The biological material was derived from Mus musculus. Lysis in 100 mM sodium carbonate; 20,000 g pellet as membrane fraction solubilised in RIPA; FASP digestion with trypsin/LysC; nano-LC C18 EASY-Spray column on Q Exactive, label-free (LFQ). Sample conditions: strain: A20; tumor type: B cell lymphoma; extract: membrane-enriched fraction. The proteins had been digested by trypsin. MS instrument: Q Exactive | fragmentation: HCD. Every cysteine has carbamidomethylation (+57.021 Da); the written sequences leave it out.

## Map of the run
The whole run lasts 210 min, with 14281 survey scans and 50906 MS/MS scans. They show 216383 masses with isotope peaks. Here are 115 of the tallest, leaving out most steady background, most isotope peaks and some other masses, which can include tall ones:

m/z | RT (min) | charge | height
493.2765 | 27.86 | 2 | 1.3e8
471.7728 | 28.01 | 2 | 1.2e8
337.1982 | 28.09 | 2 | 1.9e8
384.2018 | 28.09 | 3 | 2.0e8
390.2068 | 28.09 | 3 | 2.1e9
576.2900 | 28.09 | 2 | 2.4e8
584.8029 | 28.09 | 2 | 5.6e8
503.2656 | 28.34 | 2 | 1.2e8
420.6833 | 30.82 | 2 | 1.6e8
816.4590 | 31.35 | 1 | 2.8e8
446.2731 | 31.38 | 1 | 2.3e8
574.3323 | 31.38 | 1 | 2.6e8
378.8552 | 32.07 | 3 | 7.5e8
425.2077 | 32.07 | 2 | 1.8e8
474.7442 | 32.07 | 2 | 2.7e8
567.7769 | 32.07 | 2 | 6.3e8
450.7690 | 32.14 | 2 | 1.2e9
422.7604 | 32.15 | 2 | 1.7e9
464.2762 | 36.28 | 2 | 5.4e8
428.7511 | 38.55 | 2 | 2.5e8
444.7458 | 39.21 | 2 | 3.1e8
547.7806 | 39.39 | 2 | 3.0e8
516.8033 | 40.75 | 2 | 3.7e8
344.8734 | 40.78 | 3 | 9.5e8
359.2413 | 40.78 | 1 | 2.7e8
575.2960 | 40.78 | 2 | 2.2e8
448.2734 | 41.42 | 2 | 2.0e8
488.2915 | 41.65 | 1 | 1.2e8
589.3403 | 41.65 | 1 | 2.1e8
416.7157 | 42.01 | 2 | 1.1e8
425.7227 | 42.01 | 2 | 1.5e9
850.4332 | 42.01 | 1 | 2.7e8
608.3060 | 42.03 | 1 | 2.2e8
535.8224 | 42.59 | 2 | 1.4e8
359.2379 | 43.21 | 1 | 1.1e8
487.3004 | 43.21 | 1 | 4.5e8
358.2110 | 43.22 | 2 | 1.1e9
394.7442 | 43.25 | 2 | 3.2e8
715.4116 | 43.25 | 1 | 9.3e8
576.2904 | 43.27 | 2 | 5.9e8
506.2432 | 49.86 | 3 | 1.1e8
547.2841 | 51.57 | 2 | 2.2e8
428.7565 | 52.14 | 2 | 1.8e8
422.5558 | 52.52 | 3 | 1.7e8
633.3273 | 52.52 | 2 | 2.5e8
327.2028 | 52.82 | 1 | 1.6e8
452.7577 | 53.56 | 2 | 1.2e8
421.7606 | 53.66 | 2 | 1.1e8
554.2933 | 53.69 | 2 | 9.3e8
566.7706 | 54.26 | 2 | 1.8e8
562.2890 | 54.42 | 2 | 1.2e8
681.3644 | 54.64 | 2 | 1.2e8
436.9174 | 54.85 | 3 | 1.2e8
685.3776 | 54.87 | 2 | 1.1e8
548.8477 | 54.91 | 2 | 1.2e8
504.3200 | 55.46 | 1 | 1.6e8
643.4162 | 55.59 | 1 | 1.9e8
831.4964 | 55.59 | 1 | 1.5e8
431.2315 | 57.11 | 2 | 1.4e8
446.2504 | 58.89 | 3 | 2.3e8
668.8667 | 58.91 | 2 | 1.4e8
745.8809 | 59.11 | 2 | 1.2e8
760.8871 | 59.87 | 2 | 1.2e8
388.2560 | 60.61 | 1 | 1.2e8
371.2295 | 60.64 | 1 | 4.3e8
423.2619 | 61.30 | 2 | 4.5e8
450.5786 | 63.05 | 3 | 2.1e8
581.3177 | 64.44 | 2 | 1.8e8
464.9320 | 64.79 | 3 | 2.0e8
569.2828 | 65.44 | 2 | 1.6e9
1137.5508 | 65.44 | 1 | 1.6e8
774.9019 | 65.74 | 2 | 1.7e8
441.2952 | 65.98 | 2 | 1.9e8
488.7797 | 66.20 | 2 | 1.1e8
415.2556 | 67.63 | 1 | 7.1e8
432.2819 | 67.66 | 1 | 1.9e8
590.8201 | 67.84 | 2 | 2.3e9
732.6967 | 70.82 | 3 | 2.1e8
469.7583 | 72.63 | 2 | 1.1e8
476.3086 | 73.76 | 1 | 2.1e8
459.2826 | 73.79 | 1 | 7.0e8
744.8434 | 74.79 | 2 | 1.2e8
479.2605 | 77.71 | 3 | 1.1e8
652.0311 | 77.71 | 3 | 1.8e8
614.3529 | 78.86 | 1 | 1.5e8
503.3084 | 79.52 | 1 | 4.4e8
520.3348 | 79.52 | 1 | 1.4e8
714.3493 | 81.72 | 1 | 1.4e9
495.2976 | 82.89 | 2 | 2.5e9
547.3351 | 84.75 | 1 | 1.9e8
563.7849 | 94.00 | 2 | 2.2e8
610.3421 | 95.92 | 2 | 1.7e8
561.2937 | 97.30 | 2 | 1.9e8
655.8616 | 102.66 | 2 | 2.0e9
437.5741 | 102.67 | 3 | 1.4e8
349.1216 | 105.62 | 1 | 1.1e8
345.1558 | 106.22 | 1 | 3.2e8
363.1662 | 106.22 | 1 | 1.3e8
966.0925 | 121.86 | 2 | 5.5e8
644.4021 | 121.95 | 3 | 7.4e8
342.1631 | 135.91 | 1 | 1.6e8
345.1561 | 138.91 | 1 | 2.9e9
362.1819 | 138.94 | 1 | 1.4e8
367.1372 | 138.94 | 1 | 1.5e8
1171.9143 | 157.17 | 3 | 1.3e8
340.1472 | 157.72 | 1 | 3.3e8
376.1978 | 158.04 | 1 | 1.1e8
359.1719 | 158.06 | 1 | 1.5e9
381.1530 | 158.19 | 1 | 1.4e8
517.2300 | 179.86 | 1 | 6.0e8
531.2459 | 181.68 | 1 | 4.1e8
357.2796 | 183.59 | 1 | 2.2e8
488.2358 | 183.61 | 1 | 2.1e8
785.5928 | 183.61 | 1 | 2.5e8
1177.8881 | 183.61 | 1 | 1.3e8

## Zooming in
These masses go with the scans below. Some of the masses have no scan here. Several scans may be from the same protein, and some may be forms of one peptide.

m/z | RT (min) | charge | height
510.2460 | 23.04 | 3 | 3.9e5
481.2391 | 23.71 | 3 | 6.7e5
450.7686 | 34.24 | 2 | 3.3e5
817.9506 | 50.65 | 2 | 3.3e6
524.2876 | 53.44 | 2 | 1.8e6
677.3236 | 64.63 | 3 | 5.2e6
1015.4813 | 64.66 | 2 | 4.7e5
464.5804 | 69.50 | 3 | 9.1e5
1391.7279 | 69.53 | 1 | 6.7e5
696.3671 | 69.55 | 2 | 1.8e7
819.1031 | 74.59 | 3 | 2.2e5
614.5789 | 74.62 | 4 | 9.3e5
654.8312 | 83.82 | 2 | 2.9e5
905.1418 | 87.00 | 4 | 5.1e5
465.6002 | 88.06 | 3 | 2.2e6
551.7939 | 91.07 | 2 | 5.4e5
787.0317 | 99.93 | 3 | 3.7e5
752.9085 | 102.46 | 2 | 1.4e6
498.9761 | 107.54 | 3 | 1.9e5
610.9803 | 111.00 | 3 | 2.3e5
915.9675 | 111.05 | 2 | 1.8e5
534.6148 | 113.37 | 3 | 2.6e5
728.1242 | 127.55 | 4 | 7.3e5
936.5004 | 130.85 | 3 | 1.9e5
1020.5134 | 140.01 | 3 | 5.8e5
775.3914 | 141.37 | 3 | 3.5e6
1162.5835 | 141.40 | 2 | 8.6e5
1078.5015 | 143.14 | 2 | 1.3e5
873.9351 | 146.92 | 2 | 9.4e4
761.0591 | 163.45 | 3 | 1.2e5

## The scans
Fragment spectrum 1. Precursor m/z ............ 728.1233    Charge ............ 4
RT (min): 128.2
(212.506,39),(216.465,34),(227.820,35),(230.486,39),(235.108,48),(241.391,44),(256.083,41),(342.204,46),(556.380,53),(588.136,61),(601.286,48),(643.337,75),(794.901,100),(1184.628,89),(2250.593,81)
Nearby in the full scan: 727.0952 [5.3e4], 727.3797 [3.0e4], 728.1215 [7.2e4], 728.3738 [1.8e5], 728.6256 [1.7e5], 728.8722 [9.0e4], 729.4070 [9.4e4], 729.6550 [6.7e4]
Annotation:
y16++	794.901
y12	1184.628
y13++	643.337
y5	556.380
int(SF)	235.108
b3	342.204
Rank 1: IVEFLQSFDEITAMTGDGVNDAPALKK, probability 0.60
Source protein: Sarcoplasmic/endoplasmic reticulum calcium ATPase 2 (Atp2a2, O55143), if the peptide is right

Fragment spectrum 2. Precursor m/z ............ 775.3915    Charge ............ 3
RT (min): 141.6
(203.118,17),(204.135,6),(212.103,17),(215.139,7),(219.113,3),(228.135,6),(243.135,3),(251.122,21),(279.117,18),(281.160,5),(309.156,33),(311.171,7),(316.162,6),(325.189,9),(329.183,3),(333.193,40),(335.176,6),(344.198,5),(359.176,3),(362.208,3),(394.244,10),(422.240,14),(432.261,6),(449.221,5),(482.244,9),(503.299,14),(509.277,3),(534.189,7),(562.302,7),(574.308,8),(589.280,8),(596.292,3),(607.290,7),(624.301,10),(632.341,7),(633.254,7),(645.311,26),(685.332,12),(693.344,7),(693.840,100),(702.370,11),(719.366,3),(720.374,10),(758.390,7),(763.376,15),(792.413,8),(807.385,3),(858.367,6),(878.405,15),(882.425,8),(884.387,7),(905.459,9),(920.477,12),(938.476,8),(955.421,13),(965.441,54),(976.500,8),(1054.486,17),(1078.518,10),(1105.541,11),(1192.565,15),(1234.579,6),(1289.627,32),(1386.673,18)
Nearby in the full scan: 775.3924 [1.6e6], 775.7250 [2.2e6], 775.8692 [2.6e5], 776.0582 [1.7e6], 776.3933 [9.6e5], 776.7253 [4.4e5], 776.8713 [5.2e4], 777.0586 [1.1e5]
Annotation:
y12++	693.840
y8	965.441
y2	333.193
int(PPN)	309.156
y11	1289.627
y11++	645.311
a2	251.122
b2	279.117
y12	1386.673
int(PN)	212.103
y7	878.405
y10	1192.565
y6	763.376
y4	503.299
int(PPNI)	422.240
b8-H2O	920.477
y12-NH3++	685.332
b6-H2O	702.370
y9	1078.518
int(PPNISD)	624.301
b6	720.374
int(PNI)	325.189
b5-H2O	589.280
b8	938.476
b5	607.290
int(VQT-H2O)	311.171
int(TI)	215.139
y5	632.341
int(VQ)	228.135
y2-NH3	316.162
y3	432.261
int(TIF-H2O)	344.198
int(FA)	219.113
int(MVQ)	359.176
int(TIF)	362.208
int(VQT)	329.183
Rank 1: FMVQTIFAPPNISDMEAVWK, probability 0.99
Source protein: Vesicle-associated membrane protein-associated protein A (Vapa, Q9WV55)

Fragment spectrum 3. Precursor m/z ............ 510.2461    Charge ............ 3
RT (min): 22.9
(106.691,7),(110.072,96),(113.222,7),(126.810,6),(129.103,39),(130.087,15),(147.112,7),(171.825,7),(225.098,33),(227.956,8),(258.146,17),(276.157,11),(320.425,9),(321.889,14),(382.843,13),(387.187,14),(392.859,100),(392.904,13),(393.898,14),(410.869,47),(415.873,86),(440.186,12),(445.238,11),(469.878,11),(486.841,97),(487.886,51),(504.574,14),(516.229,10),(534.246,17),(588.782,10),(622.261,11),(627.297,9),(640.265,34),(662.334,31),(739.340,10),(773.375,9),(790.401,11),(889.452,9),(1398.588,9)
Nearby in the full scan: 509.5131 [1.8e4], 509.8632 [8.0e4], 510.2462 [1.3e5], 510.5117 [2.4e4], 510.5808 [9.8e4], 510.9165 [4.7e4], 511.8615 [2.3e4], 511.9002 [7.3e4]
Annotation:
imm(H)	110.072
y1-H2O	129.103
b7	640.265
b2	225.098
y5	662.334
y4	534.246
y2-H2O	258.146
y1-NH3	130.087
y3-H2O	387.187
parent-NH3+++	504.574
b5	440.186
y7++	445.238
y6	790.401
b7-H2O	622.261
y2	276.157
y4-H2O	516.229
b8	739.340
y10++	588.782
b12++	627.297
y6-NH3	773.375
y7	889.452
y1	147.112
Rank 1: HSGASAEVQKEEEK, probability 0.90
Source protein: DnaJ homolog subfamily C member 7 (Dnajc7, Q9QYI3)

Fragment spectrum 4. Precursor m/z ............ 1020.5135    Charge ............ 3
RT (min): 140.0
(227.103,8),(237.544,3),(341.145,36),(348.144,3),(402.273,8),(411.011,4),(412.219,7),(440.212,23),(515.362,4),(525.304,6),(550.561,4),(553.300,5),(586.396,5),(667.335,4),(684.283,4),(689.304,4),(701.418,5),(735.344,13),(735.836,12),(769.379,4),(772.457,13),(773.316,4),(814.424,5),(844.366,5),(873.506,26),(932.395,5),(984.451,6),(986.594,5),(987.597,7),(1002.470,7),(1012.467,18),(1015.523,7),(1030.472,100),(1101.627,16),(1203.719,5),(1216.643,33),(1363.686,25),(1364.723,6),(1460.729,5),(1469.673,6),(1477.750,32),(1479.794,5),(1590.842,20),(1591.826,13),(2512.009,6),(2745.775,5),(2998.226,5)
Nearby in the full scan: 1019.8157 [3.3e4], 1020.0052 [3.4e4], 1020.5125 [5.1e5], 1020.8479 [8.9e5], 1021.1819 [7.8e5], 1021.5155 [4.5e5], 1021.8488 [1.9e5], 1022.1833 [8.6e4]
Annotation:
b10	1030.472
int(PEN)	341.145
y12	1216.643
y14	1477.750
y9	873.506
y13	1363.686
int(VPEN)	440.212
y15	1590.842
b10-H2O	1012.467
y11	1101.627
y8	772.457
b14++	735.344
int(PE)	227.103
y4	402.273
a10	1002.470
y19++	1015.523
b14	1469.673
y6	586.396
y7	701.418
y14-NH3	1460.729
int(PENVL)	553.300
b8	844.366
y10	986.594
y5	515.362
Rank 1: KEAVGDDESVPENVLNFDDLTADALAALK, probability 0.99
Source protein: Serine--tRNA ligase, cytoplasmic (Sars1, P26638)

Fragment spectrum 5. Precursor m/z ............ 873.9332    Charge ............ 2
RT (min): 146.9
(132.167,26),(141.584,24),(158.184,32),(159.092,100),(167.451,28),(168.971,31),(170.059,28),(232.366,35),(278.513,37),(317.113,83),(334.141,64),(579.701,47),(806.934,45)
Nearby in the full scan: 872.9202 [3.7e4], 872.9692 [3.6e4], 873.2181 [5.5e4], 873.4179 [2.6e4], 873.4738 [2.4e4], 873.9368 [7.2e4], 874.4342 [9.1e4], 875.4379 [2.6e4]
Annotation:
imm(W)	159.092
y2	334.141
Rank 1: LWNVSCELLGIQWE, probability 0.60
Source protein: Retinol dehydrogenase 12 (Rdh12, Q8BYK4), if the peptide is right

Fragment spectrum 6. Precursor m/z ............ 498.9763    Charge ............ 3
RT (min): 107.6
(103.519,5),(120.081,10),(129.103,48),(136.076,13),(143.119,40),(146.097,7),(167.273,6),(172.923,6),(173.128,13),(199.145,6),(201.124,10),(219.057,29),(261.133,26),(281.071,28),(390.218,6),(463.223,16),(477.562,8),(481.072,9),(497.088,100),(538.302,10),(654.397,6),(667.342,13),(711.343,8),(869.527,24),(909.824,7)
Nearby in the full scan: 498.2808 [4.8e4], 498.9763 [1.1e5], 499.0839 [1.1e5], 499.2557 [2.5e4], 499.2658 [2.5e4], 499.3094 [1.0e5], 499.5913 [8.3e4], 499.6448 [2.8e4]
Annotation: -
Rank 1: no reliable match

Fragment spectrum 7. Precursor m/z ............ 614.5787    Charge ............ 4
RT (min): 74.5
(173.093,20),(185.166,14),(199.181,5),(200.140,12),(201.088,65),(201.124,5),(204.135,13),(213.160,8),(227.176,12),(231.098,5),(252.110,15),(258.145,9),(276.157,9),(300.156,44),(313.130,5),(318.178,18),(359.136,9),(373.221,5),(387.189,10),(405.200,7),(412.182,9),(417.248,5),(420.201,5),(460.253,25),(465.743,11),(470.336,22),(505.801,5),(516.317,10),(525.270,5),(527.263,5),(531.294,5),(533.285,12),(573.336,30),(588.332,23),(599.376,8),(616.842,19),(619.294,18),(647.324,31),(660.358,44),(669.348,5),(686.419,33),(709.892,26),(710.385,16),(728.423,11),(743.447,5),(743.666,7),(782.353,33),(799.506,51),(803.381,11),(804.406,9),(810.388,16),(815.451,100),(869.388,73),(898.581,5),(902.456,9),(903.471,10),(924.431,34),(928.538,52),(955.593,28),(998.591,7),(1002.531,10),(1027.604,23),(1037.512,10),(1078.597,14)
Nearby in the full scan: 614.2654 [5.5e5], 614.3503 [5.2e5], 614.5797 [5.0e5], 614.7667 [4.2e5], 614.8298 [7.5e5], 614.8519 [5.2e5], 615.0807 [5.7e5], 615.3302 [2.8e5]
Annotation:
y13++	660.358
b8	924.431
b6	647.324
y14++	709.892
y11++	588.332
y12++	616.842
y3	318.178
b7	810.388
b2	252.110
y10	1078.597
y2	204.135
b5	533.285
y5	516.317
b9	1037.512
y10-NH3++	531.294
y4	417.248
b4	420.201
y7	743.447
Rank 1: NHPALNYNIVSGPPTHNIVVNGK, probability 0.99
Source protein: Serine palmitoyltransferase 1 (Sptlc1, O35704)

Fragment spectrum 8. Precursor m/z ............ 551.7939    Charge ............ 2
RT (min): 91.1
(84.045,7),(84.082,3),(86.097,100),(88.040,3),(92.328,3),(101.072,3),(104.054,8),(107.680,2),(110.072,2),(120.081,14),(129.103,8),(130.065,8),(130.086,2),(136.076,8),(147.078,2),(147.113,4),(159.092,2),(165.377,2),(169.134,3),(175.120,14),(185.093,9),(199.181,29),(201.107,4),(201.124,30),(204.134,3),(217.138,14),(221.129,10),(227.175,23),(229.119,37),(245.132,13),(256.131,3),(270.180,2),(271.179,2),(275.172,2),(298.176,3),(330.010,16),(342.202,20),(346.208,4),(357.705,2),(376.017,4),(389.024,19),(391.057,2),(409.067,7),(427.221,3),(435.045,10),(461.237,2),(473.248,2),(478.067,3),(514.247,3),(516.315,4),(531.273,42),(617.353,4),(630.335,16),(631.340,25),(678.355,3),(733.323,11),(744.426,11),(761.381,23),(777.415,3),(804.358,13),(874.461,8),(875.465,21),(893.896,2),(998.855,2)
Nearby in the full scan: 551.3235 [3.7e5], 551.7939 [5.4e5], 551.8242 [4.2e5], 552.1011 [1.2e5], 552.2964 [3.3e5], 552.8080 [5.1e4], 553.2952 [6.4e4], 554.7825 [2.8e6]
Annotation:
imm(L/I)	86.097
y4	531.273
b2	229.119
a2	201.124
y6	761.381
b3	342.202
y5	630.335
y1	175.120
int(LM-CO)	217.138
int(LM)	245.132
y7	874.461
imm(M)	104.054
imm(Q-NH3)	84.045
y4-NH3	514.247
imm(Q)	101.072
a1	88.040
b4	473.248
Rank 1: DLLMVPMQR, probability 0.99
Source protein: Proto-oncogene vav (Vav1, P27870)
Apparently also in the isolation window: ILMLGLDAAGK, 2+, precursor 551.32. Ions: y1 147.113, y2 204.134, b2 227.175, y3 275.172, y4 346.208, y5 461.237, y7 631.340, y8 744.426, y9 875.465

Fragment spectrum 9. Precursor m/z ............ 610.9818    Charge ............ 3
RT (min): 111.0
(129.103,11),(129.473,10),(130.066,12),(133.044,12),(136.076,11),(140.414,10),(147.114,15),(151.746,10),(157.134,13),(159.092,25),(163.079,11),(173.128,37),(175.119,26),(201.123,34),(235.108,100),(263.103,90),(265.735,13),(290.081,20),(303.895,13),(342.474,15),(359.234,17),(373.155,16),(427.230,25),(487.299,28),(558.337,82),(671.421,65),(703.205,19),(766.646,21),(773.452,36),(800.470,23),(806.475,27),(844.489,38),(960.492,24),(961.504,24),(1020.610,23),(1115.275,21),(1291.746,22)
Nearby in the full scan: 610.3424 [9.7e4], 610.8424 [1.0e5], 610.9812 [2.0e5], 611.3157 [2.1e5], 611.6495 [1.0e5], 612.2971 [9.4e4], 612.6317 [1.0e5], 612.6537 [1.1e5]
Annotation:
y5	558.337
y6	671.421
a2	173.128
b2	201.123
y4	487.299
y1	175.119
imm(W)	159.092
y8	960.492
imm(C(cam))	133.044
Rank 1: VTWEGAQVCELAQALR, probability 0.99
Source protein: Proto-oncogene vav (Vav1, P27870)

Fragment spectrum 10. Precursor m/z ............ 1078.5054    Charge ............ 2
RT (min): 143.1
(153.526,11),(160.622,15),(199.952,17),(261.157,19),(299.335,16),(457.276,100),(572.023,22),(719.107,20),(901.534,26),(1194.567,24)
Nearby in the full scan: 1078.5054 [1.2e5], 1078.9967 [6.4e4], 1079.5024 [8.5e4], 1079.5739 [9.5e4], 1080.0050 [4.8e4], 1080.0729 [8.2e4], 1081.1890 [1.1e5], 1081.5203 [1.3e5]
Annotation:
y4	457.276
y2	261.157
Rank 1: DQMCLMVADMLEYVPVNK, probability 0.60
Source protein: Nuclear pore complex protein Nup160 (Nup160, Q9Z0W3), if the peptide is right

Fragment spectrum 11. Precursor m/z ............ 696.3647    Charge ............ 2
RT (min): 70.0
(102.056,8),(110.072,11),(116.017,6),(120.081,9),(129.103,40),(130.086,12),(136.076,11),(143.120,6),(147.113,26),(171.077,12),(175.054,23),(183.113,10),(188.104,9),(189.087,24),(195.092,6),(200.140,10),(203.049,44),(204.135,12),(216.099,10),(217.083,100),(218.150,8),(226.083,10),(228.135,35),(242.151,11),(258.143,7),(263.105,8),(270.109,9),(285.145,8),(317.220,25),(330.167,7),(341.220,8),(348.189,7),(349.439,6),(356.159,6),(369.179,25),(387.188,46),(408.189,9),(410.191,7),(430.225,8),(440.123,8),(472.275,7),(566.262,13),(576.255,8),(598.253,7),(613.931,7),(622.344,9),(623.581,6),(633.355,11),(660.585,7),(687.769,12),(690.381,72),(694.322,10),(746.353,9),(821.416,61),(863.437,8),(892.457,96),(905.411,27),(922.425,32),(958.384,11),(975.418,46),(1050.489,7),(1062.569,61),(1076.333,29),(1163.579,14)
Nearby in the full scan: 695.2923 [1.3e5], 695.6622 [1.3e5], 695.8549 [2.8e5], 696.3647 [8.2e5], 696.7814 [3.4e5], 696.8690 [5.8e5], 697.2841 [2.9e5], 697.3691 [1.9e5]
Annotation:
b2	217.083
y10	892.457
y8	690.381
y12	1062.569
y9	821.416
b4	387.188
y1-H2O	129.103
y1	147.113
b4-H2O	369.179
y3	317.220
a2	189.087
y1-NH3	130.086
int(GIA)	242.151
y7	633.355
y2-H2O	200.140
y2	218.150
imm(E)	102.056
b3	330.167
y5-NH3	472.275
Rank 1: SEIGIAMGSGTAVAK, probability 0.99
Source protein: Sarcoplasmic/endoplasmic reticulum calcium ATPase 2 (Atp2a2, O55143)

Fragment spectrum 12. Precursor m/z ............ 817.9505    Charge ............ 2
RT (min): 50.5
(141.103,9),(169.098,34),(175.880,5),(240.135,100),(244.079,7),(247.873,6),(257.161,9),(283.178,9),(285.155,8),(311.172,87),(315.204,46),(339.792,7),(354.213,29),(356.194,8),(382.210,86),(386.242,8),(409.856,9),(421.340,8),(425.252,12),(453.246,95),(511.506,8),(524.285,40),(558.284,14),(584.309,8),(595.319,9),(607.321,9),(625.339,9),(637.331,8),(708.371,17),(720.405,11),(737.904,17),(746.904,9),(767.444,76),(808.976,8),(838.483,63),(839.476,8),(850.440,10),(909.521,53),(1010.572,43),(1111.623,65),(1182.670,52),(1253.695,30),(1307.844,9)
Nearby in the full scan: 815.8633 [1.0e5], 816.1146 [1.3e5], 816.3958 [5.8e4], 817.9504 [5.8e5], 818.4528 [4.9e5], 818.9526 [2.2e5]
Annotation:
b4	453.246
y10	1182.670
a4	425.252
Rank 1: IHTTPDTPEIRQVK, probability 0.40 / TRPPKDSTPGSGPLPK, probability 0.10
Source protein: Nebulin (Neb, A0A571BF58), if the peptide is right

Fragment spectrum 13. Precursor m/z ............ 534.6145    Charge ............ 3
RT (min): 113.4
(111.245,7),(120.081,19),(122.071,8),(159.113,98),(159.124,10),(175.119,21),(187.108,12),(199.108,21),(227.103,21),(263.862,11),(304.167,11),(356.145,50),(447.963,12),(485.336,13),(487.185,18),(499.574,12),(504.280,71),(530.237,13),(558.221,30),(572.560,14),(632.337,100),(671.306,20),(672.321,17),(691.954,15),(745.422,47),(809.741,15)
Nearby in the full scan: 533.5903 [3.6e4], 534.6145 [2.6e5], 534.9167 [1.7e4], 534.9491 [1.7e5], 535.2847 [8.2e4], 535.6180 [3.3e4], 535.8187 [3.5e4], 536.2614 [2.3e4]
Annotation:
y5	632.337
a2	159.113
y4	504.280
int(PEE)	356.145
y6	745.422
int(PEEMA)	558.221
int(PE)	227.103
y1	175.119
int(PE-CO)	199.108
int(PEEMAL)	671.306
int(PEEM)	487.185
b2	187.108
Rank 1: SVPEEMALLQSLER, probability 0.90
Source protein: Leucine-rich repeat-containing protein 40 (Lrrc40, Q9CRC8)

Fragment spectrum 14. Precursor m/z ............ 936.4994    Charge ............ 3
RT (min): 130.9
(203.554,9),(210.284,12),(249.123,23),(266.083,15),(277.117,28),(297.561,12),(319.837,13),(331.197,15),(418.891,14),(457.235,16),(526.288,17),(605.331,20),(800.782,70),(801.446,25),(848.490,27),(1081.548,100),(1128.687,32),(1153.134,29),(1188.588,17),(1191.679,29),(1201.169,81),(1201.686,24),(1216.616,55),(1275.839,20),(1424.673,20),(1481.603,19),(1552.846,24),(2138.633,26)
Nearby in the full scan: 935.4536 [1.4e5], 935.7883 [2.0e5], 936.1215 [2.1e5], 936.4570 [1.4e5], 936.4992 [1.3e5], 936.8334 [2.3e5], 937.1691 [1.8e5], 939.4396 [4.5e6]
Annotation:
y10	1081.548
y22+++	800.782
b2	277.117
y14	1552.846
a2	249.123
y11++	605.331
y8++	457.235
y3	331.197
Rank 1: EFMPPGLQELIPFVKPAPIDQEPSK, probability 0.90
Source protein: Serine--tRNA ligase, cytoplasmic (Sars1, P26638)

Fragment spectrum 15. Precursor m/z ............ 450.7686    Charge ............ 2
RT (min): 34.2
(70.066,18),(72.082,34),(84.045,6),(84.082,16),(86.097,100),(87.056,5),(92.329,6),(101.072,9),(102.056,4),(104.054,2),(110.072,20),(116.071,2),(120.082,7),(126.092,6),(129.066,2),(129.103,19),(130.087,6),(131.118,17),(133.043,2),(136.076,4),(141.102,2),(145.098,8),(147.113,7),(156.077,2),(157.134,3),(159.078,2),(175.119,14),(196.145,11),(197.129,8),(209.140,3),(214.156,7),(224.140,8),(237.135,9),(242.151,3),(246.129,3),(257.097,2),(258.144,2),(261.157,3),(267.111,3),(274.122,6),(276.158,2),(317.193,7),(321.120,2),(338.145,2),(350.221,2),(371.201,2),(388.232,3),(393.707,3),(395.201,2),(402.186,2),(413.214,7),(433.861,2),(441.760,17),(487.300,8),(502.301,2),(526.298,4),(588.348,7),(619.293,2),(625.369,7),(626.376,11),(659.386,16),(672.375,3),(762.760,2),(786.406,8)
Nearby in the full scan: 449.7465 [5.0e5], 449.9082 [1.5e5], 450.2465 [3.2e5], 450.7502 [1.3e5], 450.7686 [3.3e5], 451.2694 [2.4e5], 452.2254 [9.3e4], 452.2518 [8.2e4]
Annotation: -
Rank 1: no peptide assigned

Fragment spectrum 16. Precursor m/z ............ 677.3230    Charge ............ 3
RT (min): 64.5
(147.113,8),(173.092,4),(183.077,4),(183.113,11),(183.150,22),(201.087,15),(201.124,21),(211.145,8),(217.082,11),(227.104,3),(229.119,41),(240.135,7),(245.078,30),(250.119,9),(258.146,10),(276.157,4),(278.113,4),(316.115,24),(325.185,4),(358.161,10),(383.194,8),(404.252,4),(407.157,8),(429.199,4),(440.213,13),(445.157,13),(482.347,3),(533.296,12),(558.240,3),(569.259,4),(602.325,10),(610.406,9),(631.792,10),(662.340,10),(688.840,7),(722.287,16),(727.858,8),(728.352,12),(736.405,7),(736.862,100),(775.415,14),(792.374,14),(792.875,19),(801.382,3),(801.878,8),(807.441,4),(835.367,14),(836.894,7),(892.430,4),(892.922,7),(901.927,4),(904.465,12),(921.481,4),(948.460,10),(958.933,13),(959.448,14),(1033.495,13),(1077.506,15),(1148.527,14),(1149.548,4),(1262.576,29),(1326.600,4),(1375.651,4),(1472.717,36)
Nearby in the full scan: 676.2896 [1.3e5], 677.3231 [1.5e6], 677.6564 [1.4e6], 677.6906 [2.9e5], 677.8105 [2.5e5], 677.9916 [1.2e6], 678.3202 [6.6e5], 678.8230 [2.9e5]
Annotation:
y12++	736.862
b2	229.119
y12	1472.717
int(DE)	245.078
y10	1262.576
int(DEA)	316.115
int(PL-CO)	183.150
a2	201.124
y13-NH3++	792.875
int(EA)	201.087
y9	1148.527
y13-H2O++	792.374
y6	775.415
y8	1033.495
int(PLND)	440.213
int(DEAE)	445.157
y16++	958.933
y7	904.465
y12-NH3++	728.352
y4	533.296
int(DE-CO)	217.082
y5	662.340
y2-H2O	258.146
y10++	631.792
b3	358.161
y12-H2O++	727.858
int(PL)	211.145
y1	147.113
y15-NH3++	892.922
y14++	836.894
int(EA-H2O)	183.077
y15-H2O++	892.430
b4	429.199
int(PLN)	325.185
int(EA-CO)	173.092
y3	404.252
y11	1375.651
int(PLNDE)	569.259
y2	276.157
y13++	801.382
int(EP)	227.104
b5	558.240
Rank 1: IDEAEPLNDEELEEKEK, probability 0.99
Source protein: SWI/SNF-related matrix-associated actin-dependent regulator of chromatin subfamily A member 5 (Smarca5, Q91ZW3)

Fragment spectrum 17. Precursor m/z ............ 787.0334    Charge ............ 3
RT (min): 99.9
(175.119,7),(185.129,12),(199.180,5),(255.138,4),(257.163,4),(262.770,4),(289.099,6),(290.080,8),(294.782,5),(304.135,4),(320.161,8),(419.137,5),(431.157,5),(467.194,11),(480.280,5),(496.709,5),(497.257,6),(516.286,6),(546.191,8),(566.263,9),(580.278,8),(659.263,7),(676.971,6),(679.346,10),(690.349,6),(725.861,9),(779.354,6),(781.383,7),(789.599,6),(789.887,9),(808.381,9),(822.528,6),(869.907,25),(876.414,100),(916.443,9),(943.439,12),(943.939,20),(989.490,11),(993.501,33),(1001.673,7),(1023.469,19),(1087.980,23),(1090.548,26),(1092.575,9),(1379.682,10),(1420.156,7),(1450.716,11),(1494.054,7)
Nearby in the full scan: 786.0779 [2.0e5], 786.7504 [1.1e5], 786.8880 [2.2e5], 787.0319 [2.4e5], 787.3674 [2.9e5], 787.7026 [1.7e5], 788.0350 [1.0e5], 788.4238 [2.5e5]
Annotation:
y8	993.501
y15++	869.907
y18++	1087.980
y16++ M+1	943.939
y17++	1023.469
b2	185.129
y16++	943.439
y13	1450.716
y12	1379.682
y5	679.346
y14++	789.887
y6	808.381
y13++	725.861
y9	1092.575
y1	175.119
y14-NH3++	781.383
y12++	690.349
y8++	497.257
Rank 1: ALECFCQAASEVGKEEFLDR, probability 0.99
Source protein: Nuclear pore complex protein Nup160 (Nup160, Q9Z0W3)

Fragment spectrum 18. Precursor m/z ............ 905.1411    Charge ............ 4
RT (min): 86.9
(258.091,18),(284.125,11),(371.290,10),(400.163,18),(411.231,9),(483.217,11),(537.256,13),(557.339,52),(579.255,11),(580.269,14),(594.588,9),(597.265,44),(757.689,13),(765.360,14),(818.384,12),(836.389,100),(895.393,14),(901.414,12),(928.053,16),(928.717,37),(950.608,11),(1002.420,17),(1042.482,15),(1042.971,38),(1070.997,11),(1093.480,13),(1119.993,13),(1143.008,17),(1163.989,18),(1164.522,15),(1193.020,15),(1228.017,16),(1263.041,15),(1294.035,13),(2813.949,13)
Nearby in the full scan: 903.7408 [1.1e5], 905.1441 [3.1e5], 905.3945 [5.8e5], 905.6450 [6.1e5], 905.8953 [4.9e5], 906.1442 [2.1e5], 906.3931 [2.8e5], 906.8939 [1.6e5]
Annotation:
b11	836.389
y5	557.339
b8	597.265
int(FDH)	400.163
int(PC)	258.091
y22-H3PO4++	1143.008
y26+++	928.053
y24++	1263.041
y19-H3PO4++	1042.482
b14	1164.522
b10	765.360
y20++	1119.993
b13	1093.480
b11-H2O	818.384
int(GPE)	284.125
b8-H2O	579.255
y20-H3PO4++	1070.997
Rank 1: GGPEGGAAPAAPCAAGSGPADTEMEEVFDHGS[Phospho]PGKQK, probability 0.85
Source protein: SWI/SNF-related matrix-associated actin-dependent regulator of chromatin subfamily A member 5 (Smarca5, Q91ZW3)

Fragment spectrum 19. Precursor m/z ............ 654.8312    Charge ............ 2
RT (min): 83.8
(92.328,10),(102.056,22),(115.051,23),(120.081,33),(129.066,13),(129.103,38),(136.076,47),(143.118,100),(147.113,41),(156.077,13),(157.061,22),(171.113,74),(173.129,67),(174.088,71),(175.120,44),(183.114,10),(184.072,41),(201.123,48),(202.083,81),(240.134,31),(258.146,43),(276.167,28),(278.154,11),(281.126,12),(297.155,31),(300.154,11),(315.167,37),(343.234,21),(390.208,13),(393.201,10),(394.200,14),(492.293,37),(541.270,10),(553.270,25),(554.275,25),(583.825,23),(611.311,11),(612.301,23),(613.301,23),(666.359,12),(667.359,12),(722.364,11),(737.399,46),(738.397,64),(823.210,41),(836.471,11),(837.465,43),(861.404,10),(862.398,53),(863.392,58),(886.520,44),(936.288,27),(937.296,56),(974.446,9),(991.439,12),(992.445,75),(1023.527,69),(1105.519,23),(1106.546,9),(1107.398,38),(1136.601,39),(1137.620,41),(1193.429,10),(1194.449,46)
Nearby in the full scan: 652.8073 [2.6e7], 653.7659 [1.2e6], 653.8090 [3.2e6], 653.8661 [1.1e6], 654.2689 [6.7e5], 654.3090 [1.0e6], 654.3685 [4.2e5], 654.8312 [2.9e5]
Annotation: -
Rank 1: no peptide assigned

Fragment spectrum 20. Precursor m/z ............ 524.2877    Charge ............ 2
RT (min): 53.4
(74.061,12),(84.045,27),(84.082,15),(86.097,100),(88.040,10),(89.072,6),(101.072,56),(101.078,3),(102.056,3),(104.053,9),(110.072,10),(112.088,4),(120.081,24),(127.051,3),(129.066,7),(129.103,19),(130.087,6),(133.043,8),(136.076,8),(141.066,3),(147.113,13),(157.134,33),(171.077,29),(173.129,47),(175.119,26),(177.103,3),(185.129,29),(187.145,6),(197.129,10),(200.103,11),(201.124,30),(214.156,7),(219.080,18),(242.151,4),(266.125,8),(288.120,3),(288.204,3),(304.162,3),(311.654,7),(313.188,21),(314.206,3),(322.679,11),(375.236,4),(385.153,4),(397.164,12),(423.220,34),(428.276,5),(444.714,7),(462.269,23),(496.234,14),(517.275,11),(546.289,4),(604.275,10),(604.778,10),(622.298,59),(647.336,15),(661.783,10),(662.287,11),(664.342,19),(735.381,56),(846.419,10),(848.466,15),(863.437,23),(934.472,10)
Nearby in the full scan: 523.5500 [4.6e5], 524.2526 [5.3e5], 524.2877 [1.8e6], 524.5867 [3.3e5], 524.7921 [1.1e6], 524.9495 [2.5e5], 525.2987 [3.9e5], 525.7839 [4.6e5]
Annotation:
imm(L/I)	86.097
y5	622.298
y6	735.381
imm(Q)	101.072
int(SI-CO)	173.129
y7-H2O++	423.220
a2	157.134
int(SI)	201.124
b2	185.129
imm(Q-NH3)	84.045
y1	175.119
y7	863.437
y4	462.269
b3	313.188
int(AQ)	200.103
y7-NH3	846.419
y8	934.472
imm(C(cam))	133.043
y5++	311.654
int(QI-CO)	214.156
int(QI)	242.151
y3	375.236
imm(R-NH3)	112.088
y2	288.204
Rank 1: LAQICSSIR, probability 0.99
Source protein: Borealin (Cdca8, Q8BHX3)

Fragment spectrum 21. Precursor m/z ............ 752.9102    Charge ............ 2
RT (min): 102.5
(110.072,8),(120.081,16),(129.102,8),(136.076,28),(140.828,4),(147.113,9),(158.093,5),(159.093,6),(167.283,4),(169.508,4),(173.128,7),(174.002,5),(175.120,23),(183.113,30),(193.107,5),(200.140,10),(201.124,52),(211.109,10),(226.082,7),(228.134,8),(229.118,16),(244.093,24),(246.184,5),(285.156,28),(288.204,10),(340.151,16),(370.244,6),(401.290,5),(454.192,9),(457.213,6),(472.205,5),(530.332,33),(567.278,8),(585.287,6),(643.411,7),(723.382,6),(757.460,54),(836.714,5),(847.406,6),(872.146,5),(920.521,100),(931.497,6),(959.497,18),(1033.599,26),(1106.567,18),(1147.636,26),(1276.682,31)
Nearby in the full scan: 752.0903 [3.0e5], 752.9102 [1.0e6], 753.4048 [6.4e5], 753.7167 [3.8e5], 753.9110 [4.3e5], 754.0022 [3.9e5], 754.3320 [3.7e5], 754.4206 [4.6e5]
Annotation:
y7	920.521
y6	757.460
a2	201.124
y4	530.332
y10	1276.682
imm(Y)	136.076
y9	1147.636
y8	1033.599
int(EN)	244.093
y1	175.120
b3-H2O	340.151
b2	229.118
y2	288.204
b2-H2O	211.109
int(NL-CO)	200.140
b4-H2O	454.192
b5-H2O	567.278
int(NL)	228.134
y5	643.411
int(EN-H2O)	226.082
b5	585.287
y1-NH3	158.093
b4	472.205
y3	401.290
Rank 1: EVENLYNIEILR, probability 0.99
Source protein: Borealin (Cdca8, Q8BHX3)

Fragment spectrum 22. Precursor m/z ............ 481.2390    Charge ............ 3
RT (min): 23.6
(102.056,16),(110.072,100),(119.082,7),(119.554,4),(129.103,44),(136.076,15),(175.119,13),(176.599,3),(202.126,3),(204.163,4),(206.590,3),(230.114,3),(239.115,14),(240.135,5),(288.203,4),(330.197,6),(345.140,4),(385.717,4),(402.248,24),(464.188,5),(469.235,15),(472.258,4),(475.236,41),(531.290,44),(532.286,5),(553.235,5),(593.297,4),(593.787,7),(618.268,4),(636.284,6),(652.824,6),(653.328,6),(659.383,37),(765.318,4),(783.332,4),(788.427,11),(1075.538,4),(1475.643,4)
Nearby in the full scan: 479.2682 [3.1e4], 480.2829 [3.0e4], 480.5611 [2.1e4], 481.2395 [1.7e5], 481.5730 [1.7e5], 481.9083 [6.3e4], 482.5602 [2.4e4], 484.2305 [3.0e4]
Annotation:
imm(H)	110.072
y4	531.290
parent-H2O+++	475.236
y5	659.383
y3	402.248
imm(E)	102.056
b2	239.115
y1	175.119
y6	788.427
y10-NH3++	593.787
y11++ M+1	653.328
y11++	652.824
y5++	330.197
b6-H2O	636.284
b5	553.235
b4-H2O	464.188
y6-H2O++	385.717
y10-H2O++	593.297
int(TQD)	345.140
y2	288.203
y9	1075.538
b7-H2O	765.318
b7	783.332
int(TQ)	230.114
Rank 1: HTQDATEKENLR, probability 0.90
Source protein: Proto-oncogene vav (Vav1, P27870)

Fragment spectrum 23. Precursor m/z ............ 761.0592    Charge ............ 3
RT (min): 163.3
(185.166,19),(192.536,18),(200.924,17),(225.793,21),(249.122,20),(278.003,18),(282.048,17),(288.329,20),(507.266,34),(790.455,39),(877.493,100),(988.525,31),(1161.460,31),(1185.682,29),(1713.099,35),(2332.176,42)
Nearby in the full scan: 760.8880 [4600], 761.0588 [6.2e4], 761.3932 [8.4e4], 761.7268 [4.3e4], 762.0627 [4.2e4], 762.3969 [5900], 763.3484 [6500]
Annotation:
y8	877.493
y7	790.455
y4	507.266
y9-H2O	988.525
a2	185.166
Rank 1: VLVDMDGVLADFESGLLQGFR, probability 0.60
Source protein: 5'(3')-deoxyribonucleotidase, cytosolic type (Nt5c, Q9JM14), if the peptide is right

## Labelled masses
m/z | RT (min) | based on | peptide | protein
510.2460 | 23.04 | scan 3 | HSGASAEVQKEEEK | Dnajc7
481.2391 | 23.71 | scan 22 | HTQDATEKENLR | Vav1
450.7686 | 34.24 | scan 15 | unlabelled | -
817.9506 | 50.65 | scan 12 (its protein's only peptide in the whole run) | IHTTPDTPEIRQVK (only a guess) | Neb, if the peptide is right (rests on one peptide)
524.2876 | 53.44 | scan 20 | LAQICSSIR | Cdca8
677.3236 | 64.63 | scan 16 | IDEAEPLNDEELEEKEK | Smarca5
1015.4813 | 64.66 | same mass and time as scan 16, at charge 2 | IDEAEPLNDEELEEKEK | Smarca5
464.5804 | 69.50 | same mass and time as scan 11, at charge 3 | SEIGIAMGSGTAVAK | Atp2a2
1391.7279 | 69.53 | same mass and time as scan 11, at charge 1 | SEIGIAMGSGTAVAK | Atp2a2
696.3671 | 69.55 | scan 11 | SEIGIAMGSGTAVAK | Atp2a2
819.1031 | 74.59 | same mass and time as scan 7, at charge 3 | NHPALNYNIVSGPPTHNIVVNGK | Sptlc1
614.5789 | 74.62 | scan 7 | NHPALNYNIVSGPPTHNIVVNGK | Sptlc1
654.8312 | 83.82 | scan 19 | unlabelled | -
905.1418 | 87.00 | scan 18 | GGPEGGAAPAAPCAAGSGPADTEMEEVFDHGS[Phospho]PGKQK | Smarca5
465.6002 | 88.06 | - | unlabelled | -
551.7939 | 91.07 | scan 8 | DLLMVPMQR | Vav1
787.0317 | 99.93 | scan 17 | ALECFCQAASEVGKEEFLDR | Nup160
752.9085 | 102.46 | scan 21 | EVENLYNIEILR | Cdca8
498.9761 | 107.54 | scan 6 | unlabelled | -
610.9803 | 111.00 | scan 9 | VTWEGAQVCELAQALR | Vav1
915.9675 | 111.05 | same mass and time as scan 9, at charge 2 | VTWEGAQVCELAQALR | Vav1
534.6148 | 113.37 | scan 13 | SVPEEMALLQSLER | Lrrc40
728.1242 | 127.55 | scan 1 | IVEFLQSFDEITAMTGDGVNDAPALKK (uncertain) | Atp2a2, if the peptide is right
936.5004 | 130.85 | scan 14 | EFMPPGLQELIPFVKPAPIDQEPSK | Sars1
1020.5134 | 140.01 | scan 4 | KEAVGDDESVPENVLNFDDLTADALAALK | Sars1
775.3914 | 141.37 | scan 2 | FMVQTIFAPPNISDMEAVWK | Vapa
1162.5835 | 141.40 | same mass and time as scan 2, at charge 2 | FMVQTIFAPPNISDMEAVWK | Vapa
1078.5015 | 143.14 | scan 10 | DQMCLMVADMLEYVPVNK (uncertain) | Nup160, if the peptide is right
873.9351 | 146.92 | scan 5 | LWNVSCELLGIQWE (uncertain) | Rdh12, if the peptide is right
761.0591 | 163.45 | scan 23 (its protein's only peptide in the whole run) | VLVDMDGVLADFESGLLQGFR (uncertain) | Nt5c, if the peptide is right (rests on one peptide)

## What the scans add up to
- Scans 4 and 14: 2 peptides of Serine--tRNA ligase, cytoplasmic (Sars1, P26638). These scans cover residues 71-99 and 458-482 of its 512 residues.
- Scans 8, 9 and 22: 3 peptides of Proto-oncogene vav (Vav1, P27870). These scans cover residues 23-38, 324-332 and 346-357 of its 845 residues.
- Scans 16 and 18: 2 peptides of SWI/SNF-related matrix-associated actin-dependent regulator of chromatin subfamily A member 5 (Smarca5, Q91ZW3). These scans cover residues 34-70 and 819-835 of its 1051 residues.
- Scans 20 and 21: 2 peptides of Borealin (Cdca8, Q8BHX3). These scans cover residues 49-60 and 278-286 of its 289 residues.